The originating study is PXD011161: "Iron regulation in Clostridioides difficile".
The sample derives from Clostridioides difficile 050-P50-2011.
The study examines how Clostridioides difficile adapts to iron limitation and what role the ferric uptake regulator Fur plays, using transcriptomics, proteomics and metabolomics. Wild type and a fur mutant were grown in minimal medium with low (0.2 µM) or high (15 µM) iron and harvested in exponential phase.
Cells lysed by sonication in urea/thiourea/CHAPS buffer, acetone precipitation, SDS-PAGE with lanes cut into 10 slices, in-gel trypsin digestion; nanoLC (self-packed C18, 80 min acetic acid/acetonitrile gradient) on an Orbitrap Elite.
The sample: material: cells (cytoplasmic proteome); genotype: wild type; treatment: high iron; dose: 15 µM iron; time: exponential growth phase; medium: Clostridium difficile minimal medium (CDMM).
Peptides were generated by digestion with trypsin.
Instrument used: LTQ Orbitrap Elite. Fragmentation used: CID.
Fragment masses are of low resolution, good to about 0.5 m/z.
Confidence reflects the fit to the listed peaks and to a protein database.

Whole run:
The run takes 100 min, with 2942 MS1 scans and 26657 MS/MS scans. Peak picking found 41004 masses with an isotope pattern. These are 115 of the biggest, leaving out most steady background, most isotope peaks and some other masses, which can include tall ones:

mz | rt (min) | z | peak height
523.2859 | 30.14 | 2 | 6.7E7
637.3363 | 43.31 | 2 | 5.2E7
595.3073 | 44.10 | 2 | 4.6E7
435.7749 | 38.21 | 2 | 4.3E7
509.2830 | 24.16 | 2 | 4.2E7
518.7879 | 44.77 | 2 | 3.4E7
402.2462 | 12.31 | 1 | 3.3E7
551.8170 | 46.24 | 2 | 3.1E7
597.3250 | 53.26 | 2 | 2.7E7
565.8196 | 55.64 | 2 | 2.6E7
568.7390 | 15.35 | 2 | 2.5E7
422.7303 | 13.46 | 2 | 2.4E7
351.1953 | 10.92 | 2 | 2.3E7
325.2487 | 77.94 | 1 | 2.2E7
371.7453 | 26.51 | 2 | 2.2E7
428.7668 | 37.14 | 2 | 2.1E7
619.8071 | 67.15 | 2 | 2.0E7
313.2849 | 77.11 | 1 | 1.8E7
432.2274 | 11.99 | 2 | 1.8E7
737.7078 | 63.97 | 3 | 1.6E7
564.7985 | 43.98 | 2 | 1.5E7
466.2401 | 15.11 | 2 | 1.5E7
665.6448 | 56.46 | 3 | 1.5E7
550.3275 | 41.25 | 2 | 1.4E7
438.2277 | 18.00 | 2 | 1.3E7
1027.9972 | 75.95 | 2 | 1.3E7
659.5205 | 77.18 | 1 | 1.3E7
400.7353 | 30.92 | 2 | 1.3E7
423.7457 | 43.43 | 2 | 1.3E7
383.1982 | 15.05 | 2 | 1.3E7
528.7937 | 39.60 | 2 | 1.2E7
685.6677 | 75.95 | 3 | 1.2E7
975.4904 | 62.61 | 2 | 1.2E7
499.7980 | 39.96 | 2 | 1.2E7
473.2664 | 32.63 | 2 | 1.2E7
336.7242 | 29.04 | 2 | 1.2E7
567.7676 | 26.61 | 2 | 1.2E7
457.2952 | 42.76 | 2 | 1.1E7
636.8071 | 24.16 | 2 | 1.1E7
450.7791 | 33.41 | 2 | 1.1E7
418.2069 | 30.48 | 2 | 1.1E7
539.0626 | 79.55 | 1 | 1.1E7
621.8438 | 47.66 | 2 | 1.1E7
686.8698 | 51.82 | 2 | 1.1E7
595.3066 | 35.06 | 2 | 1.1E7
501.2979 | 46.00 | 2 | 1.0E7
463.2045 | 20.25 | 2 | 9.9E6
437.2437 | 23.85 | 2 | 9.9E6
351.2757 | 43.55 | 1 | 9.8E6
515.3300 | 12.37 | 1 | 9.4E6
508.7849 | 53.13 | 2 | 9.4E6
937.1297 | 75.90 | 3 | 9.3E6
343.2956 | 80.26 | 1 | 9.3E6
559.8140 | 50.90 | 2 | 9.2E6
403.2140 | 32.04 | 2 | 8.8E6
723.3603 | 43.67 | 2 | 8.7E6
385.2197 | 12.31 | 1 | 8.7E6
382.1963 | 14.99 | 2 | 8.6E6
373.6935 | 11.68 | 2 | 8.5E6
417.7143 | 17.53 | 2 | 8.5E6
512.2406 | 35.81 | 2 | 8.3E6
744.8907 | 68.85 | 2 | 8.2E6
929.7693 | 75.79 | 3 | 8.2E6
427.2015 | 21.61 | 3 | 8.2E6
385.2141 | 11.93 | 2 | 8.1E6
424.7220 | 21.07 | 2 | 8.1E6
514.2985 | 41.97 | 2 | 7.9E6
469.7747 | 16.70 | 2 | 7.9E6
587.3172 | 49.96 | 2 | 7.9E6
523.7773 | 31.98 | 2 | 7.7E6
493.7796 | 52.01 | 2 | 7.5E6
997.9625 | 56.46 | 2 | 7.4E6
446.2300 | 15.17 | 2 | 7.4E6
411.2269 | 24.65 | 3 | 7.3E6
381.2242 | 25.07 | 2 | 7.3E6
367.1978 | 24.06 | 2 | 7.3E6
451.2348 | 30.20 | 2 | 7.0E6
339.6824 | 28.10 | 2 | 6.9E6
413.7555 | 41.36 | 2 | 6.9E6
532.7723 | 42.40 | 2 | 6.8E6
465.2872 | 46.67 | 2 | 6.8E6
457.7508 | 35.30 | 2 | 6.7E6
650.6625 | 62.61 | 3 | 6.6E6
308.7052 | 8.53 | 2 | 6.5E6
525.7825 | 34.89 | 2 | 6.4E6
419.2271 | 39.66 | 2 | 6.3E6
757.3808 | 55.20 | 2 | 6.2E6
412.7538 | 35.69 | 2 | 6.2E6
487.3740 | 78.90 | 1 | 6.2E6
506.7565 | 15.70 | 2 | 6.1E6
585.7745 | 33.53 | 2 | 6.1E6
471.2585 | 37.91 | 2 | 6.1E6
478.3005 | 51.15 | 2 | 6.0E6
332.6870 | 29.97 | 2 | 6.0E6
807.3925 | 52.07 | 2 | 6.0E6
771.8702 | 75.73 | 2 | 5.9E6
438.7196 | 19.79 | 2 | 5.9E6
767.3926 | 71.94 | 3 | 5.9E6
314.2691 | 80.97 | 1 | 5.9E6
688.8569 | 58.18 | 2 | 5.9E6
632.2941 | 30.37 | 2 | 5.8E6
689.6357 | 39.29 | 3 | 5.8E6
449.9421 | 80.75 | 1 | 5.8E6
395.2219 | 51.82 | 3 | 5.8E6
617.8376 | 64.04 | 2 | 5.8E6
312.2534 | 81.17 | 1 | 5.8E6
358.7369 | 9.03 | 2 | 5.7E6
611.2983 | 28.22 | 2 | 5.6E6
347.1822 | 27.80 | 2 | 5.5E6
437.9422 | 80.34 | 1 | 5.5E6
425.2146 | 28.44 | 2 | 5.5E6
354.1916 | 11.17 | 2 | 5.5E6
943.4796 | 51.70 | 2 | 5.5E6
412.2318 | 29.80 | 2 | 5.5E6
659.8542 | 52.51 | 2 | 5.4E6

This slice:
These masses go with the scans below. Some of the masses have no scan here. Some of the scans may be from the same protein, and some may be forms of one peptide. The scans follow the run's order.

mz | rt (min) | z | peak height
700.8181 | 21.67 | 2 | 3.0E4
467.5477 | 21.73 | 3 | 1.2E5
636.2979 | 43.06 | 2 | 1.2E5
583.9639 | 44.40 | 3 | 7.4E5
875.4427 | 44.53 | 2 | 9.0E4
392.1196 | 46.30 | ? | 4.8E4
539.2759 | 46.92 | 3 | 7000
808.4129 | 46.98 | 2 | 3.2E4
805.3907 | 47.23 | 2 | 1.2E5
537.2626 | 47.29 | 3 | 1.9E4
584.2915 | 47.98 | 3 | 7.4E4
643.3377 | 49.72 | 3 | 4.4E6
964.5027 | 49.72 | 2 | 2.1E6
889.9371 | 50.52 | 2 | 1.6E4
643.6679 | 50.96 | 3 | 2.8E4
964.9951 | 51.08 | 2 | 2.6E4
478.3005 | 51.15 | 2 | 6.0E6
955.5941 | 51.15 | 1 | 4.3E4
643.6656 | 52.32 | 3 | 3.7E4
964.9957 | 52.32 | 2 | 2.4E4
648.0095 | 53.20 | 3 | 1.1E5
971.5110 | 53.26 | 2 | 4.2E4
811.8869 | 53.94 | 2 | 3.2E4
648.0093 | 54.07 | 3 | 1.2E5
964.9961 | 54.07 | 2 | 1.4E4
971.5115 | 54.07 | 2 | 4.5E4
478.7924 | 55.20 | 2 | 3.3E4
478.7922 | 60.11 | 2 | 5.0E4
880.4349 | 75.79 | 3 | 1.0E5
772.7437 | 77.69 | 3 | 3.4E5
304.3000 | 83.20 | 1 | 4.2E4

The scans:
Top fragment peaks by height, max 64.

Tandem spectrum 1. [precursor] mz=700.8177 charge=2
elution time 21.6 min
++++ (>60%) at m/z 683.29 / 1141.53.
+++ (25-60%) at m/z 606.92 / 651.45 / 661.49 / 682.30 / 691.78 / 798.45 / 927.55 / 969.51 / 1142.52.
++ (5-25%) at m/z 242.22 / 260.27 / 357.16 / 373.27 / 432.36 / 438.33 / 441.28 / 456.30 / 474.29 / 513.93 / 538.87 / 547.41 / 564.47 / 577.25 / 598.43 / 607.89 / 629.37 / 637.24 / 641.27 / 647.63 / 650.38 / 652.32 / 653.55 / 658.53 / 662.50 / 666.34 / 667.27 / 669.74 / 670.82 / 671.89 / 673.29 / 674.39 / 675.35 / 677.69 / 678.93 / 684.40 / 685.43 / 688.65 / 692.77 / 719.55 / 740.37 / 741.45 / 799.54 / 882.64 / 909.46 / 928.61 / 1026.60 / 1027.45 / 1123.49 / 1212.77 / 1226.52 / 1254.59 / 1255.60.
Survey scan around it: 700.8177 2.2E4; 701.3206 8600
Best candidate: STADVEHNDGDIK
Reliability: 99%
From: P-type Ca(2+) transporter (BN1095_260025, A0A069A961)
Peak assignments: 242.22: b3-H2O | 260.27: b3 or y2 | 357.16: b4-H2O | 432.36: y4 | 456.30: b5-H2O | 474.29: b5 | 513.93: y9^2 or b10^2 | 547.41: y5 | 606.92: y11^2 | 661.49: y6 | 691.78: parent-H2O^2 | 740.37: b7 | 741.45: b7 iso1 | 798.45: y7 | 799.54: y7 iso1 | 927.55: y8 | 928.61: y8 iso1 | 969.51: b9 | 1026.60: y9 | 1027.45: y9 iso1 | 1123.49: b11-H2O | 1141.53: y10 or b11 | 1212.77: y11 | 1254.59: b12 | 1255.60: b12 iso1

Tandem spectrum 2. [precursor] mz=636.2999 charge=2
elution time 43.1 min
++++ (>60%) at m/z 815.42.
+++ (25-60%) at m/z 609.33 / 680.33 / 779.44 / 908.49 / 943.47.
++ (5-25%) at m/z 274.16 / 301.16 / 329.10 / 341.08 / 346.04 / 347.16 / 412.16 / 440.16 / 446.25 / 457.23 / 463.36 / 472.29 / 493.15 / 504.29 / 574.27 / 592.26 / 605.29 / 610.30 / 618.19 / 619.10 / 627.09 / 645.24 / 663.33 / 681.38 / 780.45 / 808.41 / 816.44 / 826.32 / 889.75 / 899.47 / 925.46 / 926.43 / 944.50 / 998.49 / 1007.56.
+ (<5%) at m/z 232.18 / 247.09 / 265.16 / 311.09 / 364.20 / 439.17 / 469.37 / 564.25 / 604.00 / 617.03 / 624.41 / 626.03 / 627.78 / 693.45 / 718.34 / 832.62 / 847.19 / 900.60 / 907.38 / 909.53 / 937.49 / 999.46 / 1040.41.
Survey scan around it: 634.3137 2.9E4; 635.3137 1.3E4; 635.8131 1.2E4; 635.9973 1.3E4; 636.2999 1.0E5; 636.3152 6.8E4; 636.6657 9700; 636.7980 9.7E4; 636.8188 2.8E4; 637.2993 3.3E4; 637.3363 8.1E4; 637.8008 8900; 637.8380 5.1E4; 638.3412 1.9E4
Best candidate: M[+31.9898]TVEVAYVDGR
Reliability: 90%
From: P-type Ca(2+) transporter (BN1095_260025, A0A069A961)
Peak assignments: 232.18: y2 | 247.09: b2-H2O | 265.16: b2 | 329.10: y3-H2O | 346.04: b3-H2O | 347.16: y3 | 364.20: b3 | 446.25: y4 | 493.15: b4 | 504.29: y9^2 | 564.25: a5 | 574.27: b5-H2O | 592.26: b5 | 609.33: y5 | 610.30: y5 iso1 | 645.24: b6-H2O | 663.33: b6 | 680.33: y6 | 681.38: y6 iso1 | 779.44: y7 | 780.45: y7 iso1 | 808.41: b7-H2O | 826.32: b7 | 907.38: b8-H2O | 908.49: y8 | 909.53: y8 iso1 | 925.46: b8 | 926.43: b8 iso1 | 1007.56: y9 | 1040.41: b9

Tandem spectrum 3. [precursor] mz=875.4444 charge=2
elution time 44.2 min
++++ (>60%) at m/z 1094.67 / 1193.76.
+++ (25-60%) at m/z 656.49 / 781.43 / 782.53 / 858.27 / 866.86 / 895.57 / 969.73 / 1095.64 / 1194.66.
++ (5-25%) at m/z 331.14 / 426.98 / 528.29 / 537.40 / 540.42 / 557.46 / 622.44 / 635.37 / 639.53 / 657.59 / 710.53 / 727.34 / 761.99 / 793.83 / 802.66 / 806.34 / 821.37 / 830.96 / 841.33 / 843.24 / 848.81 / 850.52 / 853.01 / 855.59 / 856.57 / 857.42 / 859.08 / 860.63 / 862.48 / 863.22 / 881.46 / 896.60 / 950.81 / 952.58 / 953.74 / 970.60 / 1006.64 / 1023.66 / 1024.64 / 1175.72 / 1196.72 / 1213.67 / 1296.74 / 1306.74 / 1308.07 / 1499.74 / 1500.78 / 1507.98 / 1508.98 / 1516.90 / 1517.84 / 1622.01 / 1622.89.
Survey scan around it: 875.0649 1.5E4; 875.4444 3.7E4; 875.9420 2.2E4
Best candidate: KNSNIVAQNPFTSDSK
Reliability: 99%
From: P-type Ca(2+) transporter (BN1095_260025, A0A069A961)
Peak assignments: 537.40: y5 | 540.42: b5-NH3 | 557.46: b5 | 639.53: b6-NH3 | 656.49: b6 | 657.59: b6 iso1 | 710.53: b7-NH3 | 781.43: y7 | 782.53: y7 iso1 | 802.66: b15^2 or y15-H2O^2 | 855.59: b8 | 856.57: b8 iso1 | 866.86: parent-H2O^2 | 895.57: y8 | 896.60: y8 iso1 | 952.58: b9-NH3 | 953.74: b9-NH3 iso1 | 969.73: b9 | 970.60: b9 iso1 | 1006.64: y9-NH3 | 1023.66: y9 | 1024.64: y9 iso1 | 1094.67: y10 | 1095.64: y10 iso1 | 1175.72: y11-H2O | 1193.76: y11 | 1194.66: y11 iso1 | 1196.72: b11-NH3 | 1213.67: b11 | 1296.74: b12-H2O | 1306.74: y12 | 1499.74: b14-NH3 | 1500.78: b14-NH3 iso1 | 1507.98: y14 | 1516.90: b14 | 1517.84: b14 iso1 | 1622.01: y15

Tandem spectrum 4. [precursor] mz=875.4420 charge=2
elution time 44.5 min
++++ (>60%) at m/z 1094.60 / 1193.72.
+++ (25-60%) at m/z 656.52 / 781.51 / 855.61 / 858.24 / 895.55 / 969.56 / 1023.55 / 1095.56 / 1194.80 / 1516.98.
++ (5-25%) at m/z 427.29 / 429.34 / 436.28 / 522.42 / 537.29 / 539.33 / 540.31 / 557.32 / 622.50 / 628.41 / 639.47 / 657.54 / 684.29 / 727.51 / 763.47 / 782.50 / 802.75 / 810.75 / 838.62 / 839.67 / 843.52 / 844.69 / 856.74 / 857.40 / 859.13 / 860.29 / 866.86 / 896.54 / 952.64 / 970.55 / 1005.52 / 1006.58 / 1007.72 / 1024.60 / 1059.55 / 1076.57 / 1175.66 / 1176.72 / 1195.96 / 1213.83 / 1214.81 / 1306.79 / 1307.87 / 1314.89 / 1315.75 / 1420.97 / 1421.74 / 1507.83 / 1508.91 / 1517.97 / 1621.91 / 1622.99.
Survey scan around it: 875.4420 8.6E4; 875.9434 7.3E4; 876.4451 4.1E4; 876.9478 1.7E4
The same precursor as scan 3 and at about the same time. The peaks in common include that scan's y7, y8, y9, y10, y11, y12, y14 and y15.
Best candidate: KNSNIVAQNPFTSDSK
Reliability: 99%
From: P-type Ca(2+) transporter (BN1095_260025, A0A069A961)
Peak assignments: 427.29: b4-NH3 | 436.28: y4 | 537.29: y5 | 540.31: b5-NH3 | 557.32: b5 | 628.41: a6 | 639.47: b6-NH3 | 656.52: b6 | 657.54: b6 iso1 | 684.29: y6 | 727.51: b7 | 763.47: y7-H2O | 781.51: y7 | 782.50: y7 iso1 | 802.75: b15^2 or y15-H2O^2 | 838.62: b8-NH3 | 855.61: b8 | 856.74: b8 iso1 | 866.86: parent-H2O^2 | 895.55: y8 | 896.54: y8 iso1 | 952.64: b9-NH3 | 969.56: b9 | 970.55: b9 iso1 | 1005.52: y9-H2O | 1006.58: y9-NH3 | 1007.72: y9-NH3 iso1 | 1023.55: y9 | 1024.60: y9 iso1 | 1076.57: y10-H2O | 1094.60: y10 | 1095.56: y10 iso1 | 1175.66: y11-H2O | 1193.72: y11 | 1194.80: y11 iso1 | 1213.83: b11 | 1214.81: b11 iso1 | 1306.79: y12 | 1314.89: b12 | 1315.75: b12 iso1 | 1507.83: y14 | 1508.91: y14 iso1 | 1516.98: b14 | 1517.97: b14 iso1 | 1621.91: y15 | 1622.99: y15 iso1

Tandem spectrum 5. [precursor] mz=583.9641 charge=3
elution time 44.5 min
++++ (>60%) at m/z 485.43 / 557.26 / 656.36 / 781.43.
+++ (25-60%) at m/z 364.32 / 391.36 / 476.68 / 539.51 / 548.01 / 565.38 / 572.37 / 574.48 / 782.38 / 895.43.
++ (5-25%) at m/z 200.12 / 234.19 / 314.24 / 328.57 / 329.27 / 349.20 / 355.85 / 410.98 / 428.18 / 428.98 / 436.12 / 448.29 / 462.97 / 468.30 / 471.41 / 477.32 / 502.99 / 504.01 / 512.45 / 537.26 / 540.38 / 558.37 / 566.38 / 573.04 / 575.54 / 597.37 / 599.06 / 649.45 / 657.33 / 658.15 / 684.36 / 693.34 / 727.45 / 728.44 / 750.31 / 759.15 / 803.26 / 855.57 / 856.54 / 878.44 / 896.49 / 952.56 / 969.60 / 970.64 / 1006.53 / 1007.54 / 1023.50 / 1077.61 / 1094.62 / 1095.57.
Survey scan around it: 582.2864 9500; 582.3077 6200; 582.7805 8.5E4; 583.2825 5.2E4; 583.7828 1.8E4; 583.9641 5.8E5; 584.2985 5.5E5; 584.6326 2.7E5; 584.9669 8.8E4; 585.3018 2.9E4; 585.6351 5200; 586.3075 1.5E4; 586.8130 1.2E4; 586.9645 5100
Same neutral mass as scan 4, in a different charge state and at about the same time. Shared peaks include that scan's b9, y4, y5, y6, y7, y8, y9 and y10.
Best candidate: KNSNIVAQNPFTSDSK
Reliability: 99%
From: P-type Ca(2+) transporter (BN1095_260025, A0A069A961)
Peak assignments: 234.19: y2 | 349.20: y3 | 364.32: b7^2 | 391.36: y7^2 | 428.18: b8^2 | 436.12: y4 | 448.29: y8^2 | 485.43: b9^2 | 512.45: y9^2 | 537.26: y5 | 548.01: y10^2 | 557.26: b5 | 558.37: b5 iso1 | 597.37: y11^2 | 656.36: b6 | 657.33: b6 iso1 | 658.15: b12^2 | 684.36: y6 | 727.45: b7 | 728.44: b7 iso1 | 759.15: b14^2 | 781.43: y7 | 782.38: y7 iso1 | 855.57: b8 | 856.54: b8 iso1 | 878.44: y8-NH3 | 895.43: y8 | 896.49: y8 iso1 | 952.56: b9-NH3 | 969.60: b9 | 970.64: b9 iso1 | 1023.50: y9 | 1094.62: y10 | 1095.57: y10 iso1

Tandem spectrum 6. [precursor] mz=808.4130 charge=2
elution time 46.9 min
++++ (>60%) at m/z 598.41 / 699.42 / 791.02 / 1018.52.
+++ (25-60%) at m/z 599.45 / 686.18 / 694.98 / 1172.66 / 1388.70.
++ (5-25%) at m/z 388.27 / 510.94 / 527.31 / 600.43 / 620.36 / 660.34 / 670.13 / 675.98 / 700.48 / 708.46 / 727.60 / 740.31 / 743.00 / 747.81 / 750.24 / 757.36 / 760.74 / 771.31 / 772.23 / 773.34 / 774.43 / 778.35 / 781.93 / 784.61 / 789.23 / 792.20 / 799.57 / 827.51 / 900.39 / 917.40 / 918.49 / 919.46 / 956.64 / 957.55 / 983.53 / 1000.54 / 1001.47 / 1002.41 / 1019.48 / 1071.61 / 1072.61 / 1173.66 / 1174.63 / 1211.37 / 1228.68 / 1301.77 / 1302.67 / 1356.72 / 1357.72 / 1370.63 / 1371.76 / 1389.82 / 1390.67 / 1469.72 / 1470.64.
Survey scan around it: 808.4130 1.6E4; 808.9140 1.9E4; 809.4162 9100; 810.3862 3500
Best candidate: NLSETDEQTPLQIK
Reliability: 99%
From: P-type Ca(2+) transporter (BN1095_260025, A0A069A961)
Peak assignments: 388.27: y3 | 527.31: b5-H2O | 598.41: y5 | 599.45: y5 iso1 | 660.34: b6 | 694.98: y12^2 | 699.42: y6 | 700.48: y6 iso1 | 771.31: b7-H2O | 789.23: b7 | 799.57: parent-H2O^2 | 827.51: y7 | 900.39: b8-NH3 | 917.40: b8 | 918.49: b8 iso1 | 956.64: y8 | 957.55: y8 iso1 | 1000.54: b9-H2O | 1001.47: b9-NH3 | 1002.41: b9-NH3 iso1 | 1018.52: b9 | 1019.48: b9 iso1 | 1071.61: y9 | 1172.66: y10 | 1173.66: y10 iso1 | 1228.68: b11 | 1301.77: y11 | 1356.72: b12 | 1357.72: b12 iso1 | 1370.63: y12-H2O | 1388.70: y12 | 1389.82: y12 iso1 | 1469.72: b13 | 1470.64: b13 iso1

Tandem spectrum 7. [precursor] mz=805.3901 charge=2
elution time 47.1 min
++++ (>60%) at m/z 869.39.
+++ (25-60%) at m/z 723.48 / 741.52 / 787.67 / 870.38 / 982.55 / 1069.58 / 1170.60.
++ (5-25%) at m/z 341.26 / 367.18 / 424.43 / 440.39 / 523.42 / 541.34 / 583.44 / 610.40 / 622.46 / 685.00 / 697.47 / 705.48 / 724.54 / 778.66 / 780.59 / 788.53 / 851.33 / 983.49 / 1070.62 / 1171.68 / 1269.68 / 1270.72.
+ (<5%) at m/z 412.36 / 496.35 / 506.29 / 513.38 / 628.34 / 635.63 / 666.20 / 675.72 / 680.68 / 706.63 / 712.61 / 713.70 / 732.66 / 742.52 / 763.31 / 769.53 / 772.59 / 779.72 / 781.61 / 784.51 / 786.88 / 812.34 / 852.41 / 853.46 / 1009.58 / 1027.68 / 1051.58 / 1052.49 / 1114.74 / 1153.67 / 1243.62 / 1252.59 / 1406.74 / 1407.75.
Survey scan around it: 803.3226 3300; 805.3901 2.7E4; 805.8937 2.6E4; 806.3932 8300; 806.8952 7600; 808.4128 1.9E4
Best candidate: GALVVTSIGDNSEM[+31.9898]GK
Reliability: 90%
From: P-type Ca(2+) transporter (BN1095_260025, A0A069A961)
Peak assignments: 341.26: b4 | 367.18: y3 | 412.36: a5 | 440.39: b5 | 496.35: y4 | 513.38: a6 | 523.42: b6-H2O | 541.34: b6 | 583.44: y5 | 610.40: b7-H2O | 628.34: b7 | 685.00: y13^2 | 697.47: y6 | 723.48: b8-H2O | 724.54: b8-H2O iso1 | 741.52: b8 | 742.52: b8 iso1 | 780.59: b9-H2O | 781.61: b9-H2O iso1 | 812.34: y7 | 851.33: y8-H2O | 869.39: y8 | 870.38: y8 iso1 | 982.55: y9 | 983.49: y9 iso1 | 1009.58: b11-H2O | 1027.68: b11 | 1051.58: y10-H2O | 1052.49: y10-NH3 | 1069.58: y10 | 1070.62: y10 iso1 | 1114.74: b12 | 1170.60: y11 | 1171.68: y11 iso1 | 1243.62: b13 | 1252.59: y12-NH3 | 1269.68: y12 | 1270.72: y12 iso1 | 1406.74: b14

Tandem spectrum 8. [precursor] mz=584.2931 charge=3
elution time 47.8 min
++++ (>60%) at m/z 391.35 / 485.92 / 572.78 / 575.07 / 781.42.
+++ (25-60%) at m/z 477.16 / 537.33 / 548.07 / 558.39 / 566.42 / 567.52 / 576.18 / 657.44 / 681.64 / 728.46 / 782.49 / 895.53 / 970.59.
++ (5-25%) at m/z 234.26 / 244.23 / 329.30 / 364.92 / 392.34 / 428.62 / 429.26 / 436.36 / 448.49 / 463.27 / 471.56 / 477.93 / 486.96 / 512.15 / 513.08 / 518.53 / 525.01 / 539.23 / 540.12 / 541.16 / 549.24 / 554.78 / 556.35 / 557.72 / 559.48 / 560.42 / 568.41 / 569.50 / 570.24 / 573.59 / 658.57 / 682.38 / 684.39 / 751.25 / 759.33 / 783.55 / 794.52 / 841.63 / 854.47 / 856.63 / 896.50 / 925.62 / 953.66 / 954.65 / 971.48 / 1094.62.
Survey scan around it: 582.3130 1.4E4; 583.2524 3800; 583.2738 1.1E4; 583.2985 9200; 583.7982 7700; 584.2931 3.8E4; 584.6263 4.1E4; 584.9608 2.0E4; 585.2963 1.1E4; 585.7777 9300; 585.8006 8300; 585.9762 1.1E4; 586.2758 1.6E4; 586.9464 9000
Relative to scan 3, the neutral mass is about 0.98 Da heavier. Recurring here: that scan's y5, y7, y8 and y10.
Best candidate: KN[+0.9840]SNIVAQNPFTSDSK
Reliability: 55%
Other contenders: KNSN[+0.9840]IVAQNPFTSDSK, probability 40%
The fragments leave the site open.
From: P-type Ca(2+) transporter (BN1095_260025, A0A069A961)
Peak assignments under the best match: 234.26: y2 | 244.23: b2 | 329.30: b6^2 | 364.92: b7^2 | 391.35: y7^2 | 436.36: y4 | 448.49: y8^2 | 485.92: b9^2 | 537.33: y5 | 548.07: y10^2 | 558.39: b5 | 559.48: b5 iso1 | 657.44: b6 | 684.39: y6 | 728.46: b7 | 781.42: y7 | 782.49: y7 iso1 | 856.63: b8 | 895.53: y8 | 896.50: y8 iso1 | 970.59: b9 | 971.48: b9 iso1 | 1094.62: y10

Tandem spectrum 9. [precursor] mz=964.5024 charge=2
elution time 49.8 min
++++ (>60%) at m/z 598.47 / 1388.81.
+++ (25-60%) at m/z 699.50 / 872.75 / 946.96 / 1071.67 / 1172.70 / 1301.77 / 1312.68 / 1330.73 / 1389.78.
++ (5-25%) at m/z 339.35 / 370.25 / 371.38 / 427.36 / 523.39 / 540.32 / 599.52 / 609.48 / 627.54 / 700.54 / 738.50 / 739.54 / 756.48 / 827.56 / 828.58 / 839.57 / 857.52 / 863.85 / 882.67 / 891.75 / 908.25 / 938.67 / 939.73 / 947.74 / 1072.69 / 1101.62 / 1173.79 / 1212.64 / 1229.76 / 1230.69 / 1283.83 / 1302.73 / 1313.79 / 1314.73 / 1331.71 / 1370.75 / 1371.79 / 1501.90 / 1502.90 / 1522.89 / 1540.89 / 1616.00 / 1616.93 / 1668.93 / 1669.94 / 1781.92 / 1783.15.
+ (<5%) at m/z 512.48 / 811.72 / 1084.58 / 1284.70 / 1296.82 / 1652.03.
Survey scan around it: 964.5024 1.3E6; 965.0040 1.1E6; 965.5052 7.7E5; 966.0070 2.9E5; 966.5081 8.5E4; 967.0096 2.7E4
Compared with scan 6, the neutral mass is about 312.18 Da heavier. Shared peaks include scan 6's y5, y6, y7, y9, y10, y11 and y12. Moved by the same mass: that scan's b7 to 1101.62 (b10 here), b8 to 1229.76 (b11 here), b9 to 1330.73 (b12 here), b11 to 1540.89 (b14 here), b12 to 1668.93 (b15 here).
Best candidate: IAQNLSETDEQTPLQIK
Reliability: 99%
From: P-type Ca(2+) transporter (BN1095_260025, A0A069A961)
Peak assignments: 370.25: y3-H2O | 371.38: y3-NH3 | 427.36: b4 | 512.48: a5 | 523.39: b5-NH3 | 540.32: b5 | 598.47: y5 | 599.52: y5 iso1 | 609.48: b6-H2O | 627.54: b6 | 699.50: y6 | 700.54: y6 iso1 | 738.50: b7-H2O | 739.54: b7-NH3 | 756.48: b7 | 827.56: y7 | 828.58: y7 iso1 | 839.57: b8-H2O | 857.52: b8 | 872.75: y15^2 | 908.25: y16^2 | 938.67: y8-H2O | 939.73: y8-H2O iso1 | 1071.67: y9 | 1072.69: y9 iso1 | 1084.58: b10-NH3 | 1101.62: b10 | 1172.70: y10 | 1173.79: y10 iso1 | 1212.64: b11-NH3 | 1229.76: b11 | 1230.69: b11 iso1 | 1283.83: y11-H2O | 1301.77: y11 | 1302.73: y11 iso1 | 1312.68: b12-H2O | 1313.79: b12-H2O iso1 | 1330.73: b12 | 1331.71: b12 iso1 | 1370.75: y12-H2O | 1388.81: y12 | 1389.78: y12 iso1 | 1501.90: y13 | 1502.90: y13 iso1 | 1522.89: b14-H2O | 1540.89: b14 | 1616.00: y14 | 1616.93: y14 iso1 | 1668.93: b15 | 1669.94: b15 iso1 | 1781.92: b16

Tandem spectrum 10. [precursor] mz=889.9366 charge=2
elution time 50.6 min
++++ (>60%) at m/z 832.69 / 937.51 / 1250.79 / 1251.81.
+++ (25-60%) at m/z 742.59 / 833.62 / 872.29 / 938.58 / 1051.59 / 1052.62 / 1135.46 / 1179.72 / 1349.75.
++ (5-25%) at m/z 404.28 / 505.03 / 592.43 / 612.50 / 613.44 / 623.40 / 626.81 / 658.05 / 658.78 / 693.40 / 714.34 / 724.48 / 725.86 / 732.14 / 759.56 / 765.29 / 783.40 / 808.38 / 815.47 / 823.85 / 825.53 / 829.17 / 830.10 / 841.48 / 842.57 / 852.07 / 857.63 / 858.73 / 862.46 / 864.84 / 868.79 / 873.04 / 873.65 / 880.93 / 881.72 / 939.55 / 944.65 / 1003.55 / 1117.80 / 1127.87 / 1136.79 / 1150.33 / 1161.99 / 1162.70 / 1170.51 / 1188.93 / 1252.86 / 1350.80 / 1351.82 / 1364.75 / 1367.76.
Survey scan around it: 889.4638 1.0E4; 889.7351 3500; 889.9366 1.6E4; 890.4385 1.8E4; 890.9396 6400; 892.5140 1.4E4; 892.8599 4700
Best candidate: NSN[+0.9840]IVAQNPFTSDSKR
Reliability: 50%
Other contenders: N[+0.9840]SNIVAQNPFTSDSKR, probability 45%
The fragments leave the site open.
From: P-type Ca(2+) transporter (BN1095_260025, A0A069A961)
Peak assignments under the best match: 592.43: y5 | 693.40: y6 | 732.14: y13^2 | 825.53: b8-NH3 | 842.57: b8 | 880.93: parent-H2O^2 | 937.51: y8 | 938.58: y8 iso1 | 1051.59: y9 | 1179.72: y10 | 1250.79: y11 | 1251.81: y11 iso1 | 1349.75: y12 | 1350.80: y12 iso1

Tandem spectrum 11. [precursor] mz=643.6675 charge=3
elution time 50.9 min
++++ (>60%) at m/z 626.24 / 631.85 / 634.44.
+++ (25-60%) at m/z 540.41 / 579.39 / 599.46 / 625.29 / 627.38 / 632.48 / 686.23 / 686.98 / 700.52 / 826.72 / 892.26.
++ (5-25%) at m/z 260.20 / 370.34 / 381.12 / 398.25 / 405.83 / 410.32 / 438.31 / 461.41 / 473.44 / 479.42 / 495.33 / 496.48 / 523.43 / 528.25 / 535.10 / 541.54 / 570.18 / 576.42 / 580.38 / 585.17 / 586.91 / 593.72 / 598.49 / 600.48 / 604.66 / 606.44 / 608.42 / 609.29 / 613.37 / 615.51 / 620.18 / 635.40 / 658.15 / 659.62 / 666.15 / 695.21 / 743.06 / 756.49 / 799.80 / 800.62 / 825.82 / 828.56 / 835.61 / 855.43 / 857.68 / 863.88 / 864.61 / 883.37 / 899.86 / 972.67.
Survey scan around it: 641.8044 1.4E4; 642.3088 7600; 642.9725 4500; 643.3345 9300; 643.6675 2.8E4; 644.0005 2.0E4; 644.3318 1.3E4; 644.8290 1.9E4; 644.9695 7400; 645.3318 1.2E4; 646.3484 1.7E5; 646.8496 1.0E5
Best candidate: IAQNLSETDEQTPLQ[+0.9840]IK
Reliability: 75%
Other contenders: IAQNLSETDEQ[+0.9840]TPLQIK, probability 15%
The fragments leave the site open.
From: P-type Ca(2+) transporter (BN1095_260025, A0A069A961)
Peak assignments under the best match: 260.20: y2 | 479.42: y8^2 | 540.41: b5 | 541.54: b5 iso1 | 599.46: y5 | 600.48: y5 iso1 | 615.51: b11^2 | 666.15: b12^2 | 700.52: y6 | 756.49: b7 | 828.56: y7 | 835.61: b15^2 | 892.26: b16^2 | 972.67: b9

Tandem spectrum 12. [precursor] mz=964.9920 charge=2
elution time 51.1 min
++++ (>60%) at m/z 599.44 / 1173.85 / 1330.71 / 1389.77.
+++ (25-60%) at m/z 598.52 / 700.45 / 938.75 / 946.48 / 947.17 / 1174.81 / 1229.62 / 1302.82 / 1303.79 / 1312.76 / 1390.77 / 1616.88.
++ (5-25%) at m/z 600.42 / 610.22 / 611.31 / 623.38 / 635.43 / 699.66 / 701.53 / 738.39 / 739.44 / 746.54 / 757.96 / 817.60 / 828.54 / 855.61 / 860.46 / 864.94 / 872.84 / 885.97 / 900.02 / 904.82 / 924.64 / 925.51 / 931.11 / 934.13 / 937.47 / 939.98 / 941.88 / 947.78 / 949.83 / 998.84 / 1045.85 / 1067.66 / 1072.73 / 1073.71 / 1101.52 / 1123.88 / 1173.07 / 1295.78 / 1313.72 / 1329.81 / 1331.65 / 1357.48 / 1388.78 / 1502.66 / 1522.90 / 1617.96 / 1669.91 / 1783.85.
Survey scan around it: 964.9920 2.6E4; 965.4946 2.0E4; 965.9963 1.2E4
Relative to scan 9, the neutral mass is about 0.98 Da heavier. Shared peaks include that scan's b10, b11 and b12.
Best candidate: IAQNLSETDEQTPLQ[+0.9840]IK
Reliability: 95%
From: P-type Ca(2+) transporter (BN1095_260025, A0A069A961)
Peak assignments: 599.44: y5 | 600.42: y5 iso1 | 700.45: y6 | 701.53: y6 iso1 | 738.39: b7-H2O | 739.44: b7-NH3 | 828.54: y7 | 1072.73: y9 | 1101.52: b10 | 1173.85: y10 | 1174.81: y10 iso1 | 1229.62: b11 | 1302.82: y11 | 1303.79: y11 iso1 | 1312.76: b12-H2O | 1313.72: b12-H2O iso1 | 1330.71: b12 | 1331.65: b12 iso1 | 1389.77: y12 | 1390.77: y12 iso1 | 1522.90: b14-H2O | 1616.88: y14 | 1617.96: y14 iso1 | 1669.91: b15

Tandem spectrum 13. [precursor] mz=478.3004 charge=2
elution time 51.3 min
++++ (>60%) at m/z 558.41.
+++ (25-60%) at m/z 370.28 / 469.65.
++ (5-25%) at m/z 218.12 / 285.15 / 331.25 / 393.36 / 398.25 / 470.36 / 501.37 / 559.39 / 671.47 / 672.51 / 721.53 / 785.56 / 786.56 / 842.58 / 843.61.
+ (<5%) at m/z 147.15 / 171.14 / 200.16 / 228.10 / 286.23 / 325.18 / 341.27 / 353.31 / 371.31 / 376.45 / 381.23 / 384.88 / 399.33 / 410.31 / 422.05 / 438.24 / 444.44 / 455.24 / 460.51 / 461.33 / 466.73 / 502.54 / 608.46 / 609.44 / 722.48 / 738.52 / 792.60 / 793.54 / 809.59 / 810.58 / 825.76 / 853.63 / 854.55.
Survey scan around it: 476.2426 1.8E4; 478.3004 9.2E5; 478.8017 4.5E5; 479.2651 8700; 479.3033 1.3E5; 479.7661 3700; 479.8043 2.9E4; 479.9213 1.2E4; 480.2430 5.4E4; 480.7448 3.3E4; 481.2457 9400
Best candidate: LGNLGGLIAK
Reliability: 99%
From: P-type Ca(2+) transporter (BN1095_260025, A0A069A961)
Peak assignments: 147.15: y1 | 171.14: b2 | 200.16: y2-H2O | 218.12: y2 | 285.15: b3 | 331.25: y3 | 370.28: a4 | 381.23: b4-NH3 | 393.36: y8^2 | 398.25: b4 | 399.33: b4 iso1 | 438.24: b5-NH3 | 455.24: b5 | 469.65: parent-H2O^2 | 501.37: y5 | 502.54: y5 iso1 | 558.41: y6 | 559.39: y6 iso1 | 608.46: b7-NH3 | 609.44: b7-NH3 iso1 | 671.47: y7 | 672.51: y7 iso1 | 721.53: b8-NH3 | 722.48: b8-NH3 iso1 | 738.52: b8 | 785.56: y8 | 786.56: y8 iso1 | 792.60: b9-NH3 | 793.54: b9-NH3 iso1 | 809.59: b9 | 810.58: b9 iso1 | 842.58: y9 | 843.61: y9 iso1

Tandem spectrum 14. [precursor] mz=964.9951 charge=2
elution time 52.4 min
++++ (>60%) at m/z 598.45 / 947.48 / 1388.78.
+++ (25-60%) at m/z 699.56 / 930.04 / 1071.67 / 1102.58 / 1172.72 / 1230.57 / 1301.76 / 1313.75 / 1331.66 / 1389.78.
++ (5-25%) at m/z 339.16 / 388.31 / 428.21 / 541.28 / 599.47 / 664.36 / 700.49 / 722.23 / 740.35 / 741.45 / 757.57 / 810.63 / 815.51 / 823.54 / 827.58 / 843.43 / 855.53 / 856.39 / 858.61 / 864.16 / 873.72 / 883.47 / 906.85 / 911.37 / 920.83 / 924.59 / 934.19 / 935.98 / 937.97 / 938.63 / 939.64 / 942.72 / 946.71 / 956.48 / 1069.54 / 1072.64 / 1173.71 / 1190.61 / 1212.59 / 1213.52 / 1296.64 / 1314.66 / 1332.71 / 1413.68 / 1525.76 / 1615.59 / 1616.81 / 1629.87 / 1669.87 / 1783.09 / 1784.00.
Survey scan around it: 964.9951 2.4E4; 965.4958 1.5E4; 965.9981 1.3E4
Relative to scan 9, the neutral mass is about 0.99 Da heavier. Shared peaks include scan 9's y5, y6, y7, y9, y10, y11 and y12.
Best candidate: IAQN[+0.9840]LSETDEQTPLQIK
Reliability: 85%
Other contenders: IAQ[+0.9840]NLSETDEQTPLQIK, probability 15%
The fragments leave the site open.
From: P-type Ca(2+) transporter (BN1095_260025, A0A069A961)
Peak assignments under the best match: 388.31: y3 | 428.21: b4 | 541.28: b5 | 598.45: y5 | 599.47: y5 iso1 | 699.56: y6 | 700.49: y6 iso1 | 740.35: b7-NH3 | 741.45: b7-NH3 iso1 | 757.57: b7 | 810.63: y7-NH3 | 827.58: y7 | 858.61: b8 | 864.16: y15-H2O^2 | 938.63: y8-H2O | 939.64: y8-NH3 | 1071.67: y9 | 1072.64: y9 iso1 | 1102.58: b10 | 1172.72: y10 | 1173.71: y10 iso1 | 1212.59: b11-H2O | 1213.52: b11-H2O iso1 | 1230.57: b11 | 1301.76: y11 | 1313.75: b12-H2O | 1331.66: b12 | 1332.71: b12 iso1 | 1388.78: y12 | 1389.78: y12 iso1 | 1669.87: b15 | 1783.09: b16 | 1784.00: b16 iso1

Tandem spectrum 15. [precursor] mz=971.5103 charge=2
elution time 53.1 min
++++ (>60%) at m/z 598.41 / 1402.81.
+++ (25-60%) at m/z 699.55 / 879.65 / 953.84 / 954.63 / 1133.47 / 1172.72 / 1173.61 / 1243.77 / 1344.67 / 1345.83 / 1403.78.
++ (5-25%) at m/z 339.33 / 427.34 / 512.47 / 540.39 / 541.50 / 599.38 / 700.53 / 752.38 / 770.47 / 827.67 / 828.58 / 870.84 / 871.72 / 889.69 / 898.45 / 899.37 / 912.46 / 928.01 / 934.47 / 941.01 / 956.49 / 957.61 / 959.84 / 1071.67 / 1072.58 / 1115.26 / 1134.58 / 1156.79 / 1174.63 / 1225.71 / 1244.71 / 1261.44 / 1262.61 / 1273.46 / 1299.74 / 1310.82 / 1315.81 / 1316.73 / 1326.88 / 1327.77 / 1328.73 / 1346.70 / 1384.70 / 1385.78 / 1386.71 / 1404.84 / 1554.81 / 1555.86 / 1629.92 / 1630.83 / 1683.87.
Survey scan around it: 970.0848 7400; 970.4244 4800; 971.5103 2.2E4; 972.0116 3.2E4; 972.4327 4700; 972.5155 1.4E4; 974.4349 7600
Against scan 9, the neutral mass is about 14.02 Da heavier. The peaks in common include that scan's b4, b5, y5, y6, y7, y9 and y10. Moved by the same mass: that scan's b7 to 770.47, b11 to 1243.77, b12 to 1344.67, b14 to 1554.81, y11 to 1315.81.
Best candidate: IAQNLSE[+14.0157]TDEQTPLQIK
Reliability: 90%
From: P-type Ca(2+) transporter (BN1095_260025, A0A069A961)
Peak assignments: 427.34: b4 | 512.47: a5 | 540.39: b5 | 541.50: b5 iso1 | 598.41: y5 | 599.38: y5 iso1 | 699.55: y6 | 700.53: y6 iso1 | 770.47: b7 | 827.67: y7 | 879.65: y15^2 | 956.49: y8 | 957.61: y8 iso1 | 1071.67: y9 | 1072.58: y9 iso1 | 1172.72: y10 | 1173.61: y10 iso1 | 1225.71: b11-H2O | 1243.77: b11 | 1244.71: b11 iso1 | 1315.81: y11 | 1316.73: a12 | 1327.77: b12-NH3 | 1328.73: b12-NH3 iso1 | 1344.67: b12 | 1345.83: b12 iso1 | 1385.78: y12-NH3 | 1386.71: y12-NH3 iso1 | 1402.81: y12 | 1403.78: y12 iso1 | 1554.81: b14 | 1555.86: b14 iso1 | 1629.92: y14 | 1630.83: y14 iso1

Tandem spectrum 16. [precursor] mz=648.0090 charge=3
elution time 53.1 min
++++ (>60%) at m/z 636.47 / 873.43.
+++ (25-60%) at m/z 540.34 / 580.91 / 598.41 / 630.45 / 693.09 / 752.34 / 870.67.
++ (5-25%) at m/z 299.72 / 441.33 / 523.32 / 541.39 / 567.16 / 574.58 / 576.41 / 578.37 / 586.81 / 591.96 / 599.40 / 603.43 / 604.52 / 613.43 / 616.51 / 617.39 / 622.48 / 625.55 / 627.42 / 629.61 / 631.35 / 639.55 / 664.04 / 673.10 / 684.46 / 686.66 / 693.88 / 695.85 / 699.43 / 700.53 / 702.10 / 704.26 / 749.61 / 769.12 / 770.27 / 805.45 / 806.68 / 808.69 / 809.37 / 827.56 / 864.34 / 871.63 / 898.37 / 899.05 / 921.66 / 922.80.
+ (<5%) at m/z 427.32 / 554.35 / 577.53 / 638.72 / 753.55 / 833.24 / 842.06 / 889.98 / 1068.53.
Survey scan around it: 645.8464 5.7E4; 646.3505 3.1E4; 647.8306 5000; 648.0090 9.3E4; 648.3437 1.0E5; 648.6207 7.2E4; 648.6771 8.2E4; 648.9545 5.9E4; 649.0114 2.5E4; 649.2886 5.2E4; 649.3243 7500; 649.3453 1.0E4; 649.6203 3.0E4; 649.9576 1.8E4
Same neutral mass as scan 15, at another charge and at about the same time. The peaks in common include scan 15's b5, b7, y5, y6 and y7.
Best candidate: IAQNLSE[+14.0157]TDEQTPLQIK
Reliability: 85%
From: P-type Ca(2+) transporter (BN1095_260025, A0A069A961)
Peak assignments: 523.32: b5-NH3 | 540.34: b5 | 541.39: b5 iso1 | 586.81: y10^2 | 598.41: y5 | 599.40: y5 iso1 | 622.48: b11^2 | 627.42: b6 | 673.10: b12^2 | 693.09: y12-H2O^2 | 699.43: y6 | 700.53: y6 iso1 | 702.10: y12^2 | 749.61: y13-H2O^2 | 752.34: b7-H2O | 770.27: b7 | 806.68: y14-H2O^2 | 827.56: y7 | 842.06: b15^2 | 870.67: y15-H2O^2 | 898.37: b16^2

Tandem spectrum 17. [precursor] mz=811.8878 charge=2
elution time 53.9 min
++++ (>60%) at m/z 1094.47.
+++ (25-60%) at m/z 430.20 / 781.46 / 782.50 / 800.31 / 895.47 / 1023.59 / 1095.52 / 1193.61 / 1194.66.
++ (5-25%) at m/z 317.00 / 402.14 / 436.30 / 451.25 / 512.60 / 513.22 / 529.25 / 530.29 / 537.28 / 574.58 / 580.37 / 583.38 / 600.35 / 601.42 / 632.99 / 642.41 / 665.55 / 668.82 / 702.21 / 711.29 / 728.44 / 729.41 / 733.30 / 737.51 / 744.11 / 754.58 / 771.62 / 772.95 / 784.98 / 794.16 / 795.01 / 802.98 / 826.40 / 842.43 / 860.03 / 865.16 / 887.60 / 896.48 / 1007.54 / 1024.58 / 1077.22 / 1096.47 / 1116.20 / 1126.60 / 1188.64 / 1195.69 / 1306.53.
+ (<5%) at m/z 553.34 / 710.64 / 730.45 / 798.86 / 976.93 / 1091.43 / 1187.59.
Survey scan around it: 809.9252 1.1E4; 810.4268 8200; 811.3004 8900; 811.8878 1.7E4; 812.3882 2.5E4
Against scan 4, the neutral mass is about 127.11 Da lighter. The peaks in common include scan 4's y4, y5, y7, y8, y9, y10 and y11. Moved by the same mass: scan 4's b5 to 430.20 (b4 here), b6 to 529.25 (b5 here), b7 to 600.35 (b6 here), b8 to 728.44 (b7 here), b9 to 842.43 (b8 here).
Best candidate: N[+0.9840]SNIVAQNPFTSDSK
Reliability: 65%
Other contenders: NSN[+0.9840]IVAQNPFTSDSK, probability 30%
The fragments leave the site open.
From: P-type Ca(2+) transporter (BN1095_260025, A0A069A961)
Peak assignments under the best match: 317.00: b3 | 402.14: a4 | 430.20: b4 | 436.30: y4 | 512.60: y9^2 | 529.25: b5 | 530.29: b5 iso1 | 537.28: y5 | 583.38: b6-NH3 | 600.35: b6 | 601.42: b6 iso1 | 711.29: b7-NH3 | 728.44: b7 | 729.41: b7 iso1 | 754.58: y14^2 | 781.46: y7 | 782.50: y7 iso1 | 802.98: parent-H2O^2 | 842.43: b8 | 895.47: y8 | 896.48: y8 iso1 | 1023.59: y9 | 1094.47: y10 | 1095.52: y10 iso1 | 1187.59: b11 | 1193.61: y11 | 1194.66: y11 iso1

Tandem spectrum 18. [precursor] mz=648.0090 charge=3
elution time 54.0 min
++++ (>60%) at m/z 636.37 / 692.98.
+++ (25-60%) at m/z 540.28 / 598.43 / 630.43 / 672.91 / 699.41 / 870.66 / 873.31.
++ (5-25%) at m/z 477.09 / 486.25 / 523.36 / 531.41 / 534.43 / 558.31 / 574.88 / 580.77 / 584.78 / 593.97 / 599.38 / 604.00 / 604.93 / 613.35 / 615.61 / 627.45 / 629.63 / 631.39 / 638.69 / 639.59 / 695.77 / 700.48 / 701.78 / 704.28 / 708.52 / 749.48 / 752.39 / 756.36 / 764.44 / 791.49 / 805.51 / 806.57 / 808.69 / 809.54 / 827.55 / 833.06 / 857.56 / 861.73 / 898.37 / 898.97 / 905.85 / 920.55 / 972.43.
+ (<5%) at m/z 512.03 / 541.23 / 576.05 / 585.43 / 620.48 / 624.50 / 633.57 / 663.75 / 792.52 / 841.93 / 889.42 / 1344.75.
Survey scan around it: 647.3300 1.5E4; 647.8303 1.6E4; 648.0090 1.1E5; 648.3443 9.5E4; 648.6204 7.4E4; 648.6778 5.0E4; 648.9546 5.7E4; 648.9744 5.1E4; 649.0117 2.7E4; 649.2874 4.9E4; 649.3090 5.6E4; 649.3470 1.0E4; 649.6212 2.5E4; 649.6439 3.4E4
Same precursor as scan 16. A modification may sit on another residue here, which would move the fragments between the two sites. Recurring here: scan 16's b6, b12^2, b15^2, b16^2, y5, y6, y7 and y12^2.
Best candidate: IAQNLSETDE[+14.0157]QTPLQIK
Reliability: 85%
From: P-type Ca(2+) transporter (BN1095_260025, A0A069A961)
Peak assignments: 523.36: b5-NH3 | 540.28: b5 | 541.23: b5 iso1 | 558.31: b10^2 | 584.78: y10-H2O^2 | 593.97: y10^2 | 598.43: y5 | 599.38: y5 iso1 | 613.35: b11-H2O^2 | 627.45: b6 | 663.75: b12-H2O^2 | 672.91: b12^2 | 692.98: y12-H2O^2 | 699.41: y6 | 700.48: y6 iso1 | 701.78: y12^2 | 756.36: b7 | 806.57: y14-H2O^2 | 827.55: y7 | 841.93: b15^2 | 870.66: y15-H2O^2 | 889.42: b16-H2O^2 | 898.37: b16^2 | 972.43: b9 | 1344.75: b12

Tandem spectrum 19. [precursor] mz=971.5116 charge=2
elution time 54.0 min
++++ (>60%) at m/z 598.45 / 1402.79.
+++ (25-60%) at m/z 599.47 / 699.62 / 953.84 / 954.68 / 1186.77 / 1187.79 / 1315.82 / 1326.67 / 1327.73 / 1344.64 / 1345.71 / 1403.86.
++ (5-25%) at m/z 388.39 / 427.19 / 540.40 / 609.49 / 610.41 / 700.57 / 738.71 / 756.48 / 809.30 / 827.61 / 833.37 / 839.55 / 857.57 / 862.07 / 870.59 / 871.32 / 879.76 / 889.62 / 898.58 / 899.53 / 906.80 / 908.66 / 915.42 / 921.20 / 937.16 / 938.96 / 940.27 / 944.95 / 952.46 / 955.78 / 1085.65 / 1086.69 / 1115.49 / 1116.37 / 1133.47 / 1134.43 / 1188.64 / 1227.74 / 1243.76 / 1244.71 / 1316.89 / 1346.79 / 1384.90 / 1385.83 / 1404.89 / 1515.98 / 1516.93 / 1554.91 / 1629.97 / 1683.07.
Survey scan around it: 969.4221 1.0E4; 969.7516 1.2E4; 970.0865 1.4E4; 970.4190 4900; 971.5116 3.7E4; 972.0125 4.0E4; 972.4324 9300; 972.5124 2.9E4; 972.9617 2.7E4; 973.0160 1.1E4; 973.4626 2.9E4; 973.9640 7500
Best candidate: no reliable match

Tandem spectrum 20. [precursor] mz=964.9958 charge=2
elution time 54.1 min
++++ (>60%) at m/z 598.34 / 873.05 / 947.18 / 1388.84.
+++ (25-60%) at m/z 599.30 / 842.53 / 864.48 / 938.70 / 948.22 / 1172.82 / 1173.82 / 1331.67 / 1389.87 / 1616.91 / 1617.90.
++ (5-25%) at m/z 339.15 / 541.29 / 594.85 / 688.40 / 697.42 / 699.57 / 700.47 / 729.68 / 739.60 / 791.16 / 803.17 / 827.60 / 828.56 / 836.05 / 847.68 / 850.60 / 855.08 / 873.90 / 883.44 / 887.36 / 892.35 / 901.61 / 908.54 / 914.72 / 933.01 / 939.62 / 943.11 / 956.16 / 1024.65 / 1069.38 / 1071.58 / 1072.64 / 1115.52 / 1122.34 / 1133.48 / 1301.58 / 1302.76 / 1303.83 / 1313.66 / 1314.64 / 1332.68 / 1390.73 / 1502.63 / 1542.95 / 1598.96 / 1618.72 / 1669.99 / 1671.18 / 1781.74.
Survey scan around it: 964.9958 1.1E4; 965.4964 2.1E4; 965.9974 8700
Same precursor as scan 14, but 2 min later. Recurring here: scan 14's b15, y5, y6, y7, y9, y10, y11 and y12.
Best candidate: IAQN[+0.9840]LSETDEQTPLQIK
Reliability: 80%
Other contenders: IAQ[+0.9840]NLSETDEQTPLQIK, probability 10%
The fragments leave the site open.
From: P-type Ca(2+) transporter (BN1095_260025, A0A069A961)
Peak assignments under the best match: 541.29: b5 | 598.34: y5 | 699.57: y6 | 739.60: b7-H2O | 827.60: y7 | 873.05: y15^2 | 908.54: y16^2 | 938.70: y8-H2O | 956.16: parent-H2O^2 | 1071.58: y9 | 1072.64: y9 iso1 | 1172.82: y10 | 1173.82: y10 iso1 | 1301.58: y11 | 1313.66: b12-H2O | 1314.64: b12-NH3 | 1331.67: b12 | 1332.68: b12 iso1 | 1388.84: y12 | 1389.87: y12 iso1 | 1598.96: y14-H2O | 1616.91: y14 | 1617.90: y14 iso1 | 1669.99: b15

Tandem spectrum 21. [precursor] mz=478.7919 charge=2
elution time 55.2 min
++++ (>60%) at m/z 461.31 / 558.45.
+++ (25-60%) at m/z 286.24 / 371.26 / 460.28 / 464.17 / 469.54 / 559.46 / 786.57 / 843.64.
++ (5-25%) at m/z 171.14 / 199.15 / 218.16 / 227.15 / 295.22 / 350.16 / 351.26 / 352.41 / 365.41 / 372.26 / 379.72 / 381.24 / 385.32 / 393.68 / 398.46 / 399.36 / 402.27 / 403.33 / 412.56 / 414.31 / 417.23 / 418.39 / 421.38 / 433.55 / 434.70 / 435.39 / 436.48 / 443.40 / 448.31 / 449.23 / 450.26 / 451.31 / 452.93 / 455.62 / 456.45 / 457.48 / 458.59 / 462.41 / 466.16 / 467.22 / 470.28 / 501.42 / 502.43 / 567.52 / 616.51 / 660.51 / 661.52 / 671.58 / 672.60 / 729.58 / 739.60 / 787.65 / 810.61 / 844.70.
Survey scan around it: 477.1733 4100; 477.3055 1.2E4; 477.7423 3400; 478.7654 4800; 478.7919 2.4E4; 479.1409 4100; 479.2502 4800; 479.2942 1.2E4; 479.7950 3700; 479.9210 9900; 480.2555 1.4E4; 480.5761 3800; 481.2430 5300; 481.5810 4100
Relative to scan 13, this peptide measures about 0.98 Da heavier. Shared peaks include scan 13's b2, y2, y5, y6 and y7.
Best candidate: LGN[+0.9840]LGGLIAK
Reliability: 99%
From: P-type Ca(2+) transporter (BN1095_260025, A0A069A961)
Peak assignments: 171.14: b2 | 218.16: y2 | 286.24: b3 | 371.26: a4 | 381.24: b4-H2O | 399.36: b4 | 456.45: b5 | 469.54: parent-H2O^2 | 501.42: y5 | 502.43: y5 iso1 | 558.45: y6 | 559.46: y6 iso1 | 671.58: y7 | 672.60: y7 iso1 | 739.60: b8 | 786.57: y8 | 787.65: y8 iso1 | 810.61: b9 | 843.64: y9 | 844.70: y9 iso1

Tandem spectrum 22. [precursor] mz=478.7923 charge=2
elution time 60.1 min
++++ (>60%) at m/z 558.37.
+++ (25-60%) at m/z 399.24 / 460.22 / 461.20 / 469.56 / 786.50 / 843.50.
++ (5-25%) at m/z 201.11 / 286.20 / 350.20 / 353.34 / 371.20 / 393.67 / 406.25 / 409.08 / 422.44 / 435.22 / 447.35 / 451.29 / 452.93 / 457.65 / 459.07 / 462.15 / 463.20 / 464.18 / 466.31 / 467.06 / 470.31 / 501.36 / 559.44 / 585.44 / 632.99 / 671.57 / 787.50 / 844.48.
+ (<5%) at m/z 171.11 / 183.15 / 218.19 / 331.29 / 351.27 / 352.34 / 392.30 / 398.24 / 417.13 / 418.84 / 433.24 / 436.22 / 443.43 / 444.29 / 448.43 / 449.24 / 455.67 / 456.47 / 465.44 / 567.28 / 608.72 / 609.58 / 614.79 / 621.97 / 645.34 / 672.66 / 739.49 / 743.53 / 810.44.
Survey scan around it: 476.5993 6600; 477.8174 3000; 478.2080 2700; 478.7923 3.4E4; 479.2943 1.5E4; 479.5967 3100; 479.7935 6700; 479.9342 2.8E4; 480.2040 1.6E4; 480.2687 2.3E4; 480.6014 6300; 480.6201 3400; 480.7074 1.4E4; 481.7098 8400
Same precursor as scan 21, but 5 min later. Shared peaks include that scan's b4, b8, b9, y2, y5, y6, y8 and y9.
Best candidate: LGN[+0.9840]LGGLIAK
Reliability: 99%
From: P-type Ca(2+) transporter (BN1095_260025, A0A069A961)
Peak assignments: 171.11: b2 | 201.11: y2-NH3 | 218.19: y2 | 286.20: b3 | 331.29: y3 | 371.20: a4 | 393.67: y8^2 | 399.24: b4 | 422.44: y9^2 | 444.29: y4 | 469.56: parent-H2O^2 | 501.36: y5 | 558.37: y6 | 559.44: y6 iso1 | 739.49: b8 | 786.50: y8 | 787.50: y8 iso1 | 810.44: b9 | 843.50: y9 | 844.48: y9 iso1

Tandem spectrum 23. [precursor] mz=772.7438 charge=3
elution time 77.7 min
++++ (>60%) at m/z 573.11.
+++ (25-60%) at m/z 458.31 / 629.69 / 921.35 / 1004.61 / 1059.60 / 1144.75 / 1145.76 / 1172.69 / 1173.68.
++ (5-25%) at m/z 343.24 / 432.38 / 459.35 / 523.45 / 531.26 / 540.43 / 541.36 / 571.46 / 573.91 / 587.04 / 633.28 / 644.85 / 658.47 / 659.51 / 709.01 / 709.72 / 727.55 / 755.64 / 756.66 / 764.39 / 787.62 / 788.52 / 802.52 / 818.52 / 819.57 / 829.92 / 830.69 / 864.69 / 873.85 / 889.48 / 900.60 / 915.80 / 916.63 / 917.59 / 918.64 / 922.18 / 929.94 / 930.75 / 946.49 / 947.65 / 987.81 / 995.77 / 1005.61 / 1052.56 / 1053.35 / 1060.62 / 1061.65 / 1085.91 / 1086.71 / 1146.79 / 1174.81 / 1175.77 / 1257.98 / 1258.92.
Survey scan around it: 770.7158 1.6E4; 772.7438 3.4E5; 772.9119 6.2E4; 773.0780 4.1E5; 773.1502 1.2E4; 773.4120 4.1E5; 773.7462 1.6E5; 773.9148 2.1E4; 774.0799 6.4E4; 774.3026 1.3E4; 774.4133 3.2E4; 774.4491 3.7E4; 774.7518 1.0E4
Best candidate: NVLNVDM[+15.9949]SGILPFLESIDPVK
Reliability: 99%
From: P-type Ca(2+) transporter (BN1095_260025, A0A069A961)
Peak assignments: 343.24: y3 | 458.31: y4 | 459.35: y4 iso1 | 523.45: b5-NH3 | 540.43: b5 | 571.46: y5 | 573.11: y10^2 | 587.04: b11^2 | 629.69: y11^2 | 658.47: y6 | 659.51: y6 iso1 | 709.01: b13^2 | 787.62: y7 | 788.52: y7 iso1 | 802.52: b7 | 829.92: b15^2 | 864.69: b16-H2O^2 | 873.85: b16^2 | 889.48: b8 | 900.60: y8 | 921.35: b17-H2O^2 | 946.49: b9 | 987.81: b18^2 | 995.77: y18^2 | 1059.60: b10 | 1060.62: b10 iso1 | 1085.91: b20^2 | 1144.75: y10 | 1145.76: y10 iso1 | 1172.69: b11 | 1173.68: b11 iso1

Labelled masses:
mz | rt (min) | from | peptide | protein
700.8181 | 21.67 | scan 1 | STADVEHNDGDIK | P-type Ca(2+) transporter (A0A069A961)
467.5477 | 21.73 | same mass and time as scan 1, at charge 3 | STADVEHNDGDIK | P-type Ca(2+) transporter (A0A069A961)
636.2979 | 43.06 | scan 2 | M[+31.9898]TVEVAYVDGR | P-type Ca(2+) transporter (A0A069A961)
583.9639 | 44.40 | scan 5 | KNSNIVAQNPFTSDSK | P-type Ca(2+) transporter (A0A069A961)
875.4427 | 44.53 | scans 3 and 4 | KNSNIVAQNPFTSDSK | P-type Ca(2+) transporter (A0A069A961)
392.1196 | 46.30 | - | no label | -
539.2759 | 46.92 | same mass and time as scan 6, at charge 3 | NLSETDEQTPLQIK | P-type Ca(2+) transporter (A0A069A961)
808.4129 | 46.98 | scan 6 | NLSETDEQTPLQIK | P-type Ca(2+) transporter (A0A069A961)
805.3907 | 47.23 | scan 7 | GALVVTSIGDNSEM[+31.9898]GK | P-type Ca(2+) transporter (A0A069A961)
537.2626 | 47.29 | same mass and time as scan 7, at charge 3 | GALVVTSIGDNSEM[+31.9898]GK | P-type Ca(2+) transporter (A0A069A961)
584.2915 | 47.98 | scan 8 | KN[+0.9840]SNIVAQNPFTSDSK (site uncertain) | P-type Ca(2+) transporter (A0A069A961)
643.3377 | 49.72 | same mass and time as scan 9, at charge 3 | IAQNLSETDEQTPLQIK | P-type Ca(2+) transporter (A0A069A961)
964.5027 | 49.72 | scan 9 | IAQNLSETDEQTPLQIK | P-type Ca(2+) transporter (A0A069A961)
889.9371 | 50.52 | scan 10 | NSN[+0.9840]IVAQNPFTSDSKR (site uncertain) | P-type Ca(2+) transporter (A0A069A961)
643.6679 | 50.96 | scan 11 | IAQNLSETDEQTPLQ[+0.9840]IK (site uncertain) | P-type Ca(2+) transporter (A0A069A961)
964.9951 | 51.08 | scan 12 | IAQNLSETDEQTPLQ[+0.9840]IK | P-type Ca(2+) transporter (A0A069A961)
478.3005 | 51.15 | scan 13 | LGNLGGLIAK | P-type Ca(2+) transporter (A0A069A961)
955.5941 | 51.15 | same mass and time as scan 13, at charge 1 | LGNLGGLIAK | P-type Ca(2+) transporter (A0A069A961)
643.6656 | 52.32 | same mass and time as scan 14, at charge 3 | IAQN[+0.9840]LSETDEQTPLQIK (site uncertain) | P-type Ca(2+) transporter (A0A069A961)
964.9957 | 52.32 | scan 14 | IAQN[+0.9840]LSETDEQTPLQIK (site uncertain) | P-type Ca(2+) transporter (A0A069A961)
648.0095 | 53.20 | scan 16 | IAQNLSE[+14.0157]TDEQTPLQIK | P-type Ca(2+) transporter (A0A069A961)
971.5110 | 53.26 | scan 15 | IAQNLSE[+14.0157]TDEQTPLQIK | P-type Ca(2+) transporter (A0A069A961)
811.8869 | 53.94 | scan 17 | N[+0.9840]SNIVAQNPFTSDSK (site uncertain) | P-type Ca(2+) transporter (A0A069A961)
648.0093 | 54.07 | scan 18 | IAQNLSETDE[+14.0157]QTPLQIK | P-type Ca(2+) transporter (A0A069A961)
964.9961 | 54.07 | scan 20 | IAQN[+0.9840]LSETDEQTPLQIK (site uncertain) | P-type Ca(2+) transporter (A0A069A961)
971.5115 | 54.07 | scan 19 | no label | -
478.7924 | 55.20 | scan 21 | LGN[+0.9840]LGGLIAK | P-type Ca(2+) transporter (A0A069A961)
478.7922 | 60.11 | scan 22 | LGN[+0.9840]LGGLIAK | P-type Ca(2+) transporter (A0A069A961)
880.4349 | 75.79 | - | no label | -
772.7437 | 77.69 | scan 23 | NVLNVDM[+15.9949]SGILPFLESIDPVK | P-type Ca(2+) transporter (A0A069A961)
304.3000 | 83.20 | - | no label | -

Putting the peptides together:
- Scans 1, 2, 3, 4, 5, 6, 7, 8, 9, 10, 11, 12, 13, 14, 15, 16, 17, 18, 20, 21, 22 and 23: 10 peptides of P-type Ca(2+) transporter (BN1095_260025, A0A069A961). These scans cover residues 227-269, 290-310, 378-388, 409-421 and 445-461 of its 923 residues.